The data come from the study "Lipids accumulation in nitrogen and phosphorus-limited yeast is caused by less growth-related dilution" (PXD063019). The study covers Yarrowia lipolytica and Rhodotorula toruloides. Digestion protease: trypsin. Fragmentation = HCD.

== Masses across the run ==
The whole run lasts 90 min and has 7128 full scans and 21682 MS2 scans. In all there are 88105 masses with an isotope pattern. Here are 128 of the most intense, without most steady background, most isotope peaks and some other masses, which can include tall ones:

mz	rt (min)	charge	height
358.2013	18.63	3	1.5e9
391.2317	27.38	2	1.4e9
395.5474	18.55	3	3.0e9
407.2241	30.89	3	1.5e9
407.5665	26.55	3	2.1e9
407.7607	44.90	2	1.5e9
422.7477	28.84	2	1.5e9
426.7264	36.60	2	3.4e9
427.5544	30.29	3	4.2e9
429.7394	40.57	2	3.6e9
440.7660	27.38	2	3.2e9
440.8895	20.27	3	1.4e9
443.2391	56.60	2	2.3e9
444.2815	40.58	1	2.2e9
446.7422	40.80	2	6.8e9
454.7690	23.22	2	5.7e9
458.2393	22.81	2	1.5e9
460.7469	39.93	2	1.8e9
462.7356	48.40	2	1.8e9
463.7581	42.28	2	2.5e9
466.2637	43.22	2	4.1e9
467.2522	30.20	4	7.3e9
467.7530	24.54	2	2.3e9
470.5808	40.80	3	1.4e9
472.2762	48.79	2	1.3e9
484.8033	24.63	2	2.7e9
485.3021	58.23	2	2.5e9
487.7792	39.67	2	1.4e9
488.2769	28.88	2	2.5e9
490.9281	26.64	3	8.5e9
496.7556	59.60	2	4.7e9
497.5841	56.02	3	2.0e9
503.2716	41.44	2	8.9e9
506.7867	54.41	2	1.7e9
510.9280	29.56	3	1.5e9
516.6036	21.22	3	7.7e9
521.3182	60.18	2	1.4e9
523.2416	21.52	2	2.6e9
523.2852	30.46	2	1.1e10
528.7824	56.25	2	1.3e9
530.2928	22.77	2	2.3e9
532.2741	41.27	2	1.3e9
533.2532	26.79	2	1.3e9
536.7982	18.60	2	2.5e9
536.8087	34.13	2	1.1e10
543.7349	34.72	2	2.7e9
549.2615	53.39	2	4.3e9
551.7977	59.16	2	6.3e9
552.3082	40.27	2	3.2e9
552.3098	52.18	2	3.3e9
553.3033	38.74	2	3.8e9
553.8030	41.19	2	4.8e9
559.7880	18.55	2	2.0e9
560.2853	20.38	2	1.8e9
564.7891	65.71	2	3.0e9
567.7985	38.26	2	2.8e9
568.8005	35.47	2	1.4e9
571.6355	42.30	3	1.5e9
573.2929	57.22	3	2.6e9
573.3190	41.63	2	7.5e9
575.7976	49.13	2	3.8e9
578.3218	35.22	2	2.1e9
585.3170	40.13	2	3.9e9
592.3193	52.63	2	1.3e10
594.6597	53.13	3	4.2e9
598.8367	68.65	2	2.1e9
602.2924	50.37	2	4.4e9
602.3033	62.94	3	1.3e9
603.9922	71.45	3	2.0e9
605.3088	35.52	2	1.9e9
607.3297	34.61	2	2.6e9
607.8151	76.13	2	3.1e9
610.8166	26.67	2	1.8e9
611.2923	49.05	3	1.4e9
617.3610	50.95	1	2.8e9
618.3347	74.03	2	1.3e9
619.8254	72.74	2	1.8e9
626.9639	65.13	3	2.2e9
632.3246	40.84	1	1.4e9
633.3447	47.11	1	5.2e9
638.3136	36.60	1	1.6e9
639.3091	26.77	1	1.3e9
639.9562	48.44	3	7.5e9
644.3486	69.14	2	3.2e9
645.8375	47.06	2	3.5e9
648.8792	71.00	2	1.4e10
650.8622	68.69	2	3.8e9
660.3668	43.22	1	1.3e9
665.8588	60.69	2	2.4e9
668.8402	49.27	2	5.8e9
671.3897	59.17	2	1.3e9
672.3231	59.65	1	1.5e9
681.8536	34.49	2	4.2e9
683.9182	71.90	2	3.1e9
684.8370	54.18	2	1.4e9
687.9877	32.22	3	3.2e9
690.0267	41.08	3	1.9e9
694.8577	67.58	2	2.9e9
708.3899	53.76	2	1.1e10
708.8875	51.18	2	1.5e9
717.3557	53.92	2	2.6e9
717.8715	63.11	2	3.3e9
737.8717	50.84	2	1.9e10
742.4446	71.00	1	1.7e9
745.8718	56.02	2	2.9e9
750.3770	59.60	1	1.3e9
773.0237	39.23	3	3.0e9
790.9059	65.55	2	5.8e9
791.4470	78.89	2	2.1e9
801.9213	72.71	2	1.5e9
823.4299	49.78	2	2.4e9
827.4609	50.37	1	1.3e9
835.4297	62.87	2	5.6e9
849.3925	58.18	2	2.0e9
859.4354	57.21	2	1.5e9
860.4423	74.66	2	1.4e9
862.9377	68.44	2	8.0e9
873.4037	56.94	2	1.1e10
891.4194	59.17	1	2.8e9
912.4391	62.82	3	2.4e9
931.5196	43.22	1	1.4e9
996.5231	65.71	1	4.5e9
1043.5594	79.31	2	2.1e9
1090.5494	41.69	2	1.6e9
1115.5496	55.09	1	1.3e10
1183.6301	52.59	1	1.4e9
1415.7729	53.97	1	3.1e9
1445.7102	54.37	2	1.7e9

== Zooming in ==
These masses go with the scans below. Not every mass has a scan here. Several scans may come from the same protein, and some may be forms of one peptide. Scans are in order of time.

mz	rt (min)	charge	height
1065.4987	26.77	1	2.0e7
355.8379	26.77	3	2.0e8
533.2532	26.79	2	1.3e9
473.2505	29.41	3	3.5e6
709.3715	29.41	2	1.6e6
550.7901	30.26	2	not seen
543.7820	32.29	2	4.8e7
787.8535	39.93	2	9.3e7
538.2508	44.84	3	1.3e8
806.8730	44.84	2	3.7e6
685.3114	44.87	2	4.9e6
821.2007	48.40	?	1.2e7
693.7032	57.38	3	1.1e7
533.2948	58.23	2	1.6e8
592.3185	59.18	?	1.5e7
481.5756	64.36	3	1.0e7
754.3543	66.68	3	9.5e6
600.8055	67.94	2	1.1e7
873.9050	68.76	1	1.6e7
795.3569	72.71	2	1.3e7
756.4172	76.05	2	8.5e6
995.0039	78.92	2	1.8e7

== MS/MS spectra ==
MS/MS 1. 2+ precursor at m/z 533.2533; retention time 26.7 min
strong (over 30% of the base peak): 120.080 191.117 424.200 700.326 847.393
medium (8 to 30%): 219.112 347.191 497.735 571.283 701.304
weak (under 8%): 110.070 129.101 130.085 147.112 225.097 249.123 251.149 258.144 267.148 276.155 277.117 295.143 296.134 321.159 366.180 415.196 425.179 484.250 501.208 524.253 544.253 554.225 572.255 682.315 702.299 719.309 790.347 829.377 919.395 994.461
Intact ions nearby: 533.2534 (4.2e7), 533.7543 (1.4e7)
Interpretation: AFFESHAEK
Match probability: 99%
Alternatives: none found
From: UROD/MetE-like protein (AAT19DRAFT_12920, A0A2T0AD11)
Peak identities:
mz,ion
110.070,imm. H
120.080,imm. F
129.101,y1-18
130.085,y1-17
147.112,y1
191.117,a2
219.112,b2
225.097,internal SH
249.123,internal FE-28
258.144,y2-18
267.148,internal FF-28
276.155,y2
277.117,internal FE
295.143,internal FF
296.134,internal SHA
347.191,y3
366.180,b3
415.196,y7-18(2+)
424.200,y7(2+)
425.179,internal ESHA
484.250,y4
497.735,y8(2+)
501.208,internal FESH
524.253,prec-18(2+)
571.283,y5
682.315,y6-18
700.326,y6
701.304,b6-18
719.309,b6
790.347,b7
829.377,y7-18
847.393,y7
919.395,b8
994.461,y8

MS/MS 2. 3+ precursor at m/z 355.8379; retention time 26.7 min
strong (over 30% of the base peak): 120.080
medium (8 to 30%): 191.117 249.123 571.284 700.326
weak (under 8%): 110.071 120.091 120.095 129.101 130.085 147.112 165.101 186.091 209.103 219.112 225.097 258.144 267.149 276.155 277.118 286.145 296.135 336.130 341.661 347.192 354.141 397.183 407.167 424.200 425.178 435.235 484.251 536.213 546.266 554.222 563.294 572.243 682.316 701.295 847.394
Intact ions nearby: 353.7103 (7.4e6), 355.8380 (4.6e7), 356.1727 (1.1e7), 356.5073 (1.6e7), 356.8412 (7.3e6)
Same neutral mass as scan 1, at another charge and at about the same time. The peaks in common include that scan's y1, y2, y3, y4, y5, y6, y7 and y7(2+).
Interpretation: AFFESHAEK
Match probability: 99%
Alternatives: none found
From: UROD/MetE-like protein (AAT19DRAFT_12920, A0A2T0AD11)
Peak identities:
mz,ion
110.071,imm. H
120.080,imm. F
129.101,y1-18
130.085,y1-17
147.112,y1
191.117,a2
209.103,internal HA
219.112,b2
225.097,internal SH
249.123,internal FE-28
258.144,y2-18
276.155,y2
277.118,internal FE
286.145,y5(2+)
296.135,internal SHA
336.130,internal ESH-18
341.661,y6-18(2+)
347.192,y3
354.141,internal ESH
424.200,y7(2+)
425.178,internal ESHA
484.251,y4
571.284,y5
682.316,y6-18
700.326,y6
847.394,y7

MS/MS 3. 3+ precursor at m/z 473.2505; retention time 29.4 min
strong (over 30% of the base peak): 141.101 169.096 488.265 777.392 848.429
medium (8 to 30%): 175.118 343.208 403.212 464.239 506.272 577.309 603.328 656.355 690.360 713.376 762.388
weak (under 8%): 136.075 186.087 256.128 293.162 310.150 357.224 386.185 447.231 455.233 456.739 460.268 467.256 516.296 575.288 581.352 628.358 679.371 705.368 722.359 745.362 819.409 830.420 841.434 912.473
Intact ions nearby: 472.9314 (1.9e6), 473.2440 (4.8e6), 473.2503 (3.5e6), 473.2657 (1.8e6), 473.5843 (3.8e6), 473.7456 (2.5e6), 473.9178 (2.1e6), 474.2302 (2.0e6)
Interpretation: RTVMPAGQAYPAR
Match probability: 99%
Alternatives: none found
From: Proteolipid membrane potential modulator-domain containing protein (AAT19DRAFT_9498, A0A2T0A2C3)
Peak identities:
mz,ion
136.075,imm. Y
175.118,y1
293.162,b5(2+)
343.208,y3
357.224,b3
456.739,b9(2+)
460.268,a4
488.265,b4
506.272,y4
577.309,y5
628.358,a6
656.355,b6
705.368,y6
713.376,b7
745.362,y7-17
762.388,y7
841.434,b8
912.473,b9
Probable second peptide in the scan: RRATLPFQASNR (3+, m/z 472.93): y4 447.231, y5 575.288, y6 722.359, y7 819.409

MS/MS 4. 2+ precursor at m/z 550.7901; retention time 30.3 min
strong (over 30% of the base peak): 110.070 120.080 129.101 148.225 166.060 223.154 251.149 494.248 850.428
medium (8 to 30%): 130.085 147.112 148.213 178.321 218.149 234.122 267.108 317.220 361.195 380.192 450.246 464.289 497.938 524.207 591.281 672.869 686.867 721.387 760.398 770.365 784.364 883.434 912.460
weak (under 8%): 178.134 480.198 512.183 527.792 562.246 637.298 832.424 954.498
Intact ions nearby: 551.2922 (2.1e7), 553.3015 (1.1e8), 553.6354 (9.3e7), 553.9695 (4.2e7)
Interpretation: IHEAADFVAK
Match probability: 99%
Alternatives: none found
From: a variant or close relative of UROD/MetE-like protein (AAT19DRAFT_12920, A0A2T0AD11)
Peak identities:
mz,ion
110.070,imm. H
120.080,imm. F
129.101,y1-18
130.085,y1-17
147.112,y1
218.149,y2
223.154,a2
251.149,b2
267.108,internal HE
317.220,y3
361.195,y7(2+)
380.192,b3
464.289,y4
494.248,y9(2+)
637.298,b6
721.387,y7
784.364,b7
832.424,y8-18
850.428,y8
883.434,b8

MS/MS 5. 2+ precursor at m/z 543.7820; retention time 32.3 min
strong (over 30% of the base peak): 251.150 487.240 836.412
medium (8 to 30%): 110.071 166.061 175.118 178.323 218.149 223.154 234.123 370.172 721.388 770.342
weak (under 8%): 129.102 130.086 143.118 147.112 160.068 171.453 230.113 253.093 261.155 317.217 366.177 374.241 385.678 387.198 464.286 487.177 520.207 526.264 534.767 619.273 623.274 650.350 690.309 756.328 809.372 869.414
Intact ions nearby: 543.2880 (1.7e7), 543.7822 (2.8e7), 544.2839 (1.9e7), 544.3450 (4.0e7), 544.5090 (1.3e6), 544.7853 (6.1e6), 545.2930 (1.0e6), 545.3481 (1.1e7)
Interpretation: IHDAADFVAK
Match probability: 99%
Alternatives: none found
From: UROD/MetE-like protein (AAT19DRAFT_12920, A0A2T0AD11)
Peak identities:
mz,ion
110.071,imm. H
129.102,y1-18
130.086,y1-17
147.112,y1
218.149,y2
223.154,a2
251.150,b2
253.093,internal HD
317.217,y3
366.177,b3
385.678,b7(2+)
464.286,y4
487.240,y9(2+)
623.274,b6
650.350,y6
721.388,y7
770.342,b7
836.412,y8
869.414,b8

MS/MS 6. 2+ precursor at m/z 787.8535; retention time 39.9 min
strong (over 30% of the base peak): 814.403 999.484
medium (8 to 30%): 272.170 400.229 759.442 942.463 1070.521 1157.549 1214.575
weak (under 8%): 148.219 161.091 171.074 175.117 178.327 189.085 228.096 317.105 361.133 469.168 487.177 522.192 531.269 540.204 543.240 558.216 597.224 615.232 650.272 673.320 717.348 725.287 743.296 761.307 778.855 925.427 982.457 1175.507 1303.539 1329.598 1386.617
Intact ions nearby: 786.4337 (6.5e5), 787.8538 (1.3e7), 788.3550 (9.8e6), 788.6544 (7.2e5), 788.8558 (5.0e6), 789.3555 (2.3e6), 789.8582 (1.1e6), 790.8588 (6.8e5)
Interpretation: TSGDGSAGQPWMQPR
Match probability: 99%
Alternatives: none found
From: Regulator of chromosome condensation 1/beta-lactamase-inhibitor protein II (AAT19DRAFT_12322, A0A2T0AFZ0)
Peak identities:
mz,ion
161.091,a2
171.074,b2-18
175.117,y1
189.085,b2
228.096,b3-18
272.170,y2
361.133,b4
400.229,y3
487.177,b6-18
531.269,y4
543.240,internal QPWM
558.216,b7-18
615.232,b8-18
717.348,y5
743.296,b9-18
761.307,b9
778.855,prec-18(2+)
814.403,y6
925.427,y7-17
942.463,y7
982.457,y8-17
999.484,y8
1070.521,y9
1157.549,y10
1214.575,y11
1303.539,b13
1329.598,y12
1386.617,y13

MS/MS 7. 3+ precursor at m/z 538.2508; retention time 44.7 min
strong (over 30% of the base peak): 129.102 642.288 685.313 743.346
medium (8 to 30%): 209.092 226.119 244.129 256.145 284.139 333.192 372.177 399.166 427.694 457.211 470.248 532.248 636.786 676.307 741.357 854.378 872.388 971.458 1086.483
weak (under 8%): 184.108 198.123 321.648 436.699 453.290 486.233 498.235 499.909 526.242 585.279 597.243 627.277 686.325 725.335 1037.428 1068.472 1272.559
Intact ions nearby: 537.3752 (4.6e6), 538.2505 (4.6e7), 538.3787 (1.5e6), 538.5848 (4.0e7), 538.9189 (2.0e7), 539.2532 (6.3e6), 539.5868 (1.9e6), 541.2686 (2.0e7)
Interpretation: DKPWDVEGTDHWK
Match probability: 99%
Alternatives: none found
From: KRR1 small subunit processome component (FGENESH: predicted gene_1.542, A0A0K3CC05)
Peak identities:
mz,ion
129.102,y1-18
226.119,b2-18
244.129,b2
284.139,y4-18(2+)
321.648,b5(2+)
333.192,y2
372.177,y6(2+)
399.166,internal PWD
427.694,y7-18(2+)
436.699,y7(2+)
457.211,y11(3+)
470.248,y3
486.233,y8(2+)
498.235,internal PWDV
499.909,y12(3+)
532.248,prec-18(3+)
585.279,y4
627.277,internal PWDVE
636.786,y10(2+)
642.288,b5
676.307,y11-18(2+)
685.313,y11(2+)
686.325,y5
725.335,y6-18
741.357,b6
743.346,y6
854.378,y7-18
872.388,y7
971.458,y8
1068.472,y9-18
1086.483,y9
1272.559,y10

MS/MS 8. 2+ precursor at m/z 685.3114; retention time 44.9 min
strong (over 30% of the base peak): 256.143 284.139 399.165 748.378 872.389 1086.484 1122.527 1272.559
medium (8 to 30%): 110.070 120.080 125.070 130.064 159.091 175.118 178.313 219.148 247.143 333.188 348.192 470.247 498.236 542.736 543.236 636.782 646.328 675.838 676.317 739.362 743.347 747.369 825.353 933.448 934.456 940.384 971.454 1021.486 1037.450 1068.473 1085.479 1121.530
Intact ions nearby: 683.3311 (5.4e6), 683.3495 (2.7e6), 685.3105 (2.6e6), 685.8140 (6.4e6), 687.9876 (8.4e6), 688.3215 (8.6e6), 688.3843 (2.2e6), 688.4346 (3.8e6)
Compared with scan 7, the neutral mass is about 243.12 Da lighter. Recurring here: scan 7's y2, y3, y6, y7, y8, y9, y10 and y10(2+). Shifted by that mass: that scan's b5 to 399.165 (b3 here), b6 to 498.236 (b4 here).
Interpretation: PWDVEGTDHWK
Match probability: 99%
Alternatives: none found
From: KRR1 small subunit processome component (FGENESH: predicted gene_1.542, A0A0K3CC05)
Peak identities:
mz,ion
110.070,imm. H
159.091,imm. W
256.143,a2
284.139,b2
333.188,y2
399.165,b3
470.247,y3
498.236,b4
636.782,y10(2+)
743.347,y6
872.389,y7
971.454,y8
1068.473,y9-18
1086.484,y9
1272.559,y10

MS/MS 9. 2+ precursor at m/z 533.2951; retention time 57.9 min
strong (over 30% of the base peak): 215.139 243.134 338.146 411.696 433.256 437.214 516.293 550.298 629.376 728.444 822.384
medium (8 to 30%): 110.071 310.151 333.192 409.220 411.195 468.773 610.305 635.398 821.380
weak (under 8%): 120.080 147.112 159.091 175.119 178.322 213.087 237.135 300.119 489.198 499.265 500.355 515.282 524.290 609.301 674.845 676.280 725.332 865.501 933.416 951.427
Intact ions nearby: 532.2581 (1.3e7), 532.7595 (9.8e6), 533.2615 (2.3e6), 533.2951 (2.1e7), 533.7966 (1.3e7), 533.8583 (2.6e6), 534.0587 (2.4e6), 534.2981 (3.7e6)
Interpretation: (ac)-SAHVLPPFR
Match probability: 99%
Alternatives: none found
From: UROD/MetE-like protein (AAT19DRAFT_12920, A0A2T0AD11)
Peak identities:
mz,ion
110.071,imm. H
120.080,imm. F
175.119,y1
237.135,internal HV
310.151,a3
338.146,b3
409.220,a4
433.256,y7(2+)
437.214,b4
468.773,y8(2+)
499.265,y4-17
516.293,y4
524.290,prec-18(2+)
550.298,b5
629.376,y5
728.444,y6
865.501,y7

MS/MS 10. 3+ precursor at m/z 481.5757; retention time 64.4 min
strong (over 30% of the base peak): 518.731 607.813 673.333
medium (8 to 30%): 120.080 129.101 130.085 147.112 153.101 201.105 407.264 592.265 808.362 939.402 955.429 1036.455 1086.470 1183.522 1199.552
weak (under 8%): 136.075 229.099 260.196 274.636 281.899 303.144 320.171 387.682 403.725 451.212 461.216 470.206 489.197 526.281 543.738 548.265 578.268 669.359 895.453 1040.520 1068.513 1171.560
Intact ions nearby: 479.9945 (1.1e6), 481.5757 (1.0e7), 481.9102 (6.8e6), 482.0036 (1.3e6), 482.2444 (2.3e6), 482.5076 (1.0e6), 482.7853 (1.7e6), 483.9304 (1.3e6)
Interpretation: PMYRPEFDFIK
Match probability: 99%
Alternatives: none found
From: UROD/MetE-like protein (AAT19DRAFT_12920, A0A2T0AD11)
Peak identities:
mz,ion
120.080,imm. F
129.101,y1-18
130.085,y1-17
136.075,imm. Y
147.112,y1
201.105,a2
229.099,b2
260.196,y2
274.636,b4(2+)
320.171,internal YR
387.682,b6(2+)
407.264,y3
451.212,internal MYR
461.216,b7(2+)
489.197,internal PEFD
518.731,b8(2+)
526.281,y8(2+)
548.265,b4
592.265,b9(2+)
607.813,y9(2+)
669.359,y5
673.333,y10(2+)
895.453,y7
1036.455,b8
1183.522,b9

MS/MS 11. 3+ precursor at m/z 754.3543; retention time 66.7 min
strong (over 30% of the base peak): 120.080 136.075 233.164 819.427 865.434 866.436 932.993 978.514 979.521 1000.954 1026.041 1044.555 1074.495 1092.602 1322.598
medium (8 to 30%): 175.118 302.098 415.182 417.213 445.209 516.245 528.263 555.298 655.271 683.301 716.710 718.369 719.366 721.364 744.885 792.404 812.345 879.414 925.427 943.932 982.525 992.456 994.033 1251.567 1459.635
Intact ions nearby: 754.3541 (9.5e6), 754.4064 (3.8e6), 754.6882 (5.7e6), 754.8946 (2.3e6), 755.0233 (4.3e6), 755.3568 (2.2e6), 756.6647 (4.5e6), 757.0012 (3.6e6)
Interpretation: LFNELNAHAYYLEYDTER
Match probability: 50%
Alternatives: IFNELNAHAYYLEYDTER (confidence 50%)
I/L variants: identical fragment masses.
From: UROD/MetE-like protein (AAT19DRAFT_12920, A0A2T0AD11)
Peak identities (best match):
mz,ion
120.080,imm. F
136.075,imm. Y
175.118,y1
233.164,a2
683.301,y5
812.345,y6
879.414,y14(2+)
925.427,y7
943.932,y15(2+)
992.456,y16-17(2+)
1000.954,y16(2+)
1074.495,y17(2+)
1251.567,y9
1322.598,y10
1459.635,y11
Probable second peptide in the scan: GDELLIFYGHSVR (2+, m/z 753.39): b3 302.098, b4 415.182, y5 555.298, y6 718.369, y7 865.434, y8 978.514

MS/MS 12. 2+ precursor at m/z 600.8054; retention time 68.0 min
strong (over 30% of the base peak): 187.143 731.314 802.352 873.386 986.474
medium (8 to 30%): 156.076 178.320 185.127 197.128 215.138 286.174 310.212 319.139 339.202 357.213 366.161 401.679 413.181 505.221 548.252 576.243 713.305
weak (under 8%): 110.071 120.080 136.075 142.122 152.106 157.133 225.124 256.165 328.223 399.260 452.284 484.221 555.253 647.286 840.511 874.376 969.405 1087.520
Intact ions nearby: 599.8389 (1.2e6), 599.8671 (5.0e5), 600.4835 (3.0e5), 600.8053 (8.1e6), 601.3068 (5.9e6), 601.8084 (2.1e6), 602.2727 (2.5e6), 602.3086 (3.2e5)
Interpretation: LTLAAPEWYH
Match probability: 99%
Alternatives: none found
From: UROD/MetE-like protein (AAT19DRAFT_12920, A0A2T0AD11)
Peak identities:
mz,ion
110.071,imm. H
136.075,imm. Y
156.076,y1
157.133,internal LA-28
185.127,internal LA
187.143,a2
197.128,b2-18
215.138,b2
256.165,internal LAA
286.174,internal TLA
310.212,b3-18
319.139,y2
328.223,b3
357.213,internal TLAA
366.161,y5(2+)
399.260,b4
401.679,y6(2+)
413.181,internal PEW
452.284,b5-18
484.221,internal APEW
505.221,y3
576.243,internal PEWY
713.305,y5-18
731.314,y5
802.352,y6
873.386,y7
986.474,y8
1087.520,y9

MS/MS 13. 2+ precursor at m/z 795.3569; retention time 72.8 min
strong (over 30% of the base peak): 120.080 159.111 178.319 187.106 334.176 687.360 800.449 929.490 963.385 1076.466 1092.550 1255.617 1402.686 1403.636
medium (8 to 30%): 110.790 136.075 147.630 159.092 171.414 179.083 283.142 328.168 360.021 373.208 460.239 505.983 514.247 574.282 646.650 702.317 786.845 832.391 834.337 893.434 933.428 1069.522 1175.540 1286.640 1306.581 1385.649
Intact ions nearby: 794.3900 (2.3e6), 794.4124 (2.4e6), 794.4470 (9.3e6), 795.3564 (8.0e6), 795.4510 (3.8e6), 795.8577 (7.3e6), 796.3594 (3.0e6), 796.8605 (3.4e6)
Interpretation: WPMVLETTDNC(nem)R
Match probability: 99%
Alternatives: none found
From: Regulator of chromosome condensation 1/beta-lactamase-inhibitor protein II (AAT19DRAFT_12322, A0A2T0AFZ0)
Peak identities:
mz,ion
159.092,imm. W
328.168,internal PMV
514.247,b4
702.317,y11(2+)
786.845,prec-17(2+)
834.337,y6
963.385,y7
1076.466,y8
1175.540,y9
1306.581,y10
1403.636,y11

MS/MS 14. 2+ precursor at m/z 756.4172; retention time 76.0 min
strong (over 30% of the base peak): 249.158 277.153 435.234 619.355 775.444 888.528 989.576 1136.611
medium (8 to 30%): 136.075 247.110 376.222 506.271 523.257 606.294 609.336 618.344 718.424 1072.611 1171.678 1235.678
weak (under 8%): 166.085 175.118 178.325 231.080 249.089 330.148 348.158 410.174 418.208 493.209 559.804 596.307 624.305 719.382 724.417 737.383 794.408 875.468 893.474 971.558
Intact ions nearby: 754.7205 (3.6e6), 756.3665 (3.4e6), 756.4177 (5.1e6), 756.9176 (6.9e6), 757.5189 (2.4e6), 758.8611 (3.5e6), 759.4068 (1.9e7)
Interpretation: LYVM(ox)TLGVLAPYR
Match probability: 99%
Alternatives: none found
From: N-acetyltransferase domain-containing protein (FGENESH: predicted gene_6.470, A0A0K3CGH0)
Peak identities:
mz,ion
136.075,imm. Y
175.118,y1
231.080,internal M(ox)T-18
247.110,internal VM(ox)
249.089,internal M(ox)T
249.158,a2
277.153,b2
330.148,internal VM(ox)T-18
348.158,internal VM(ox)T
376.222,b3
410.174,internal YVM(ox)
418.208,y3-17
435.234,y3
506.271,y4
523.257,b4
559.804,y10-18(2+)
596.307,a5
606.294,b5-18
609.336,y11-18(2+)
618.344,y11(2+)
619.355,y5
624.305,b5
718.424,y6
719.382,b6-18
724.417,prec-64(2+)
737.383,b6
775.444,y7
794.408,b7
875.468,b8-18
888.528,y8
893.474,b8
971.558,y9-18
989.576,y9
1072.611,y10-64
1136.611,y10
1171.678,y11-64
1235.678,y11

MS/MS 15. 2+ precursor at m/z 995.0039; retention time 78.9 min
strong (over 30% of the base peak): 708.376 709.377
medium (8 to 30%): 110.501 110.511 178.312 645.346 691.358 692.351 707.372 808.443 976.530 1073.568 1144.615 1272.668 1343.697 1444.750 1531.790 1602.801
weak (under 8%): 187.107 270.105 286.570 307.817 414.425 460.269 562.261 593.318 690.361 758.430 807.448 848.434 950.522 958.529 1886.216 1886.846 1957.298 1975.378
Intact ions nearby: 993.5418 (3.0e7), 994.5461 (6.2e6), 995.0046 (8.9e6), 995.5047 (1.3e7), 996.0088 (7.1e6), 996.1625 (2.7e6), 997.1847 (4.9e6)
Interpretation: EASVASTAQADSLIGQWVR
Match probability: 99%
Alternatives: none found
From: N-acetyltransferase domain-containing protein (FGENESH: predicted gene_6.470, A0A0K3CGH0)
Peak identities:
mz,ion
270.105,b3-18
460.269,y3
645.346,y5
758.430,y6
958.529,y8
1073.568,y9
1144.615,y10
1272.668,y11
1343.697,y12
1444.750,y13
1531.790,y14
1602.801,y15

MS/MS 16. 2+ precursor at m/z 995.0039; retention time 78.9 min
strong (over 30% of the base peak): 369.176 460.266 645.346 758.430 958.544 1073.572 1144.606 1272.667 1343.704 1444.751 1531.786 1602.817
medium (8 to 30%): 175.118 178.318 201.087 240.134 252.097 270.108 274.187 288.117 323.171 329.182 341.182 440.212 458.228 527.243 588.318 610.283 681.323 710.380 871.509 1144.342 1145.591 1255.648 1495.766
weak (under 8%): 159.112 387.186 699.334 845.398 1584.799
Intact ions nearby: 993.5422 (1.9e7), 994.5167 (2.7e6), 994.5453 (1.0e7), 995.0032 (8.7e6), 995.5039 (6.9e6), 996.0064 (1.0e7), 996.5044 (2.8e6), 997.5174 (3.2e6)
Same precursor as scan 15 and at about the same time. The peaks in common include scan 15's y8, y9, y10, y11, y12, y13, y14 and y15.
Interpretation: EASVASTAQADSLIGQWVR
Match probability: 99%
Alternatives: none found
From: N-acetyltransferase domain-containing protein (FGENESH: predicted gene_6.470, A0A0K3CGH0)
Peak identities:
mz,ion
175.118,y1
201.087,b2
270.108,b3-18
274.187,y2
288.117,b3
329.182,internal ASVA
369.176,b4-18
387.186,b4
440.212,b5-18
458.228,b5
460.266,y3
527.243,b6-18
645.346,y5
699.334,b8-18
758.430,y6
845.398,b9
871.509,y7
958.544,y8
1073.572,y9
1144.606,y10
1255.648,y11-17
1272.667,y11
1343.704,y12
1444.751,y13
1531.786,y14
1584.799,y15-18
1602.817,y15

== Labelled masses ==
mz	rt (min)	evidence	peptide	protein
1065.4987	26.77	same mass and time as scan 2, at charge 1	AFFESHAEK	UROD/MetE-like protein (A0A2T0AD11)
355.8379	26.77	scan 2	AFFESHAEK	UROD/MetE-like protein (A0A2T0AD11)
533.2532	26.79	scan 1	AFFESHAEK	UROD/MetE-like protein (A0A2T0AD11)
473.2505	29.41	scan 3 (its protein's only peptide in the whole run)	RTVMPAGQAYPAR	Proteolipid membrane potential modulator-domain containing protein (A0A2T0A2C3) (rests on one peptide)
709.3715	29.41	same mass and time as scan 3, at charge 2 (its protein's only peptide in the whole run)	RTVMPAGQAYPAR	Proteolipid membrane potential modulator-domain containing protein (A0A2T0A2C3) (rests on one peptide)
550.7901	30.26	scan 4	IHEAADFVAK	a variant or close relative of UROD/MetE-like protein (A0A2T0AD11)
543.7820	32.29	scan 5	IHDAADFVAK	UROD/MetE-like protein (A0A2T0AD11)
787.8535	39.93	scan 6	TSGDGSAGQPWMQPR	Regulator of chromosome condensation 1/beta-lactamase-inhibitor protein II (A0A2T0AFZ0)
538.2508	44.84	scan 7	DKPWDVEGTDHWK	KRR1 small subunit processome component (A0A0K3CC05)
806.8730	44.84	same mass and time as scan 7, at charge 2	DKPWDVEGTDHWK	KRR1 small subunit processome component (A0A0K3CC05)
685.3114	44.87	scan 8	PWDVEGTDHWK	KRR1 small subunit processome component (A0A0K3CC05)
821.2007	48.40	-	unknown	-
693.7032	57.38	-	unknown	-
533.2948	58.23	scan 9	(ac)-SAHVLPPFR	UROD/MetE-like protein (A0A2T0AD11)
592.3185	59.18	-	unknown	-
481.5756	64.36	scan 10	PMYRPEFDFIK	UROD/MetE-like protein (A0A2T0AD11)
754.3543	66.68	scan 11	LFNELNAHAYYLEYDTER (I or L uncertain)	UROD/MetE-like protein (A0A2T0AD11)
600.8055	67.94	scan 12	LTLAAPEWYH	UROD/MetE-like protein (A0A2T0AD11)
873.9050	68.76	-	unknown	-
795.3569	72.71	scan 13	WPMVLETTDNC(nem)R	Regulator of chromosome condensation 1/beta-lactamase-inhibitor protein II (A0A2T0AFZ0)
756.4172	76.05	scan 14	LYVM(ox)TLGVLAPYR	N-acetyltransferase domain-containing protein (A0A0K3CGH0)
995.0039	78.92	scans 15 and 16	EASVASTAQADSLIGQWVR	N-acetyltransferase domain-containing protein (A0A0K3CGH0)

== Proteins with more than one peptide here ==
- Scans 1, 2, 4, 5, 9, 10, 11 and 12: 7 peptides of UROD/MetE-like protein (AAT19DRAFT_12920, A0A2T0AD11) or of its close relatives.
- Scans 6 and 13: 2 peptides of Regulator of chromosome condensation 1/beta-lactamase-inhibitor protein II (AAT19DRAFT_12322, A0A2T0AFZ0). These scans cover residues 339-353 and 536-547 of its 633 residues.
- Scans 7 and 8: 2 peptides of KRR1 small subunit processome component (FGENESH: predicted gene_1.542, A0A0K3CC05). These scans cover residues 46-58 of its 394 residues.
- Scans 14, 15 and 16: 2 peptides of N-acetyltransferase domain-containing protein (FGENESH: predicted gene_6.470, A0A0K3CGH0). These scans cover residues 129-141 and 352-370 of its 393 residues.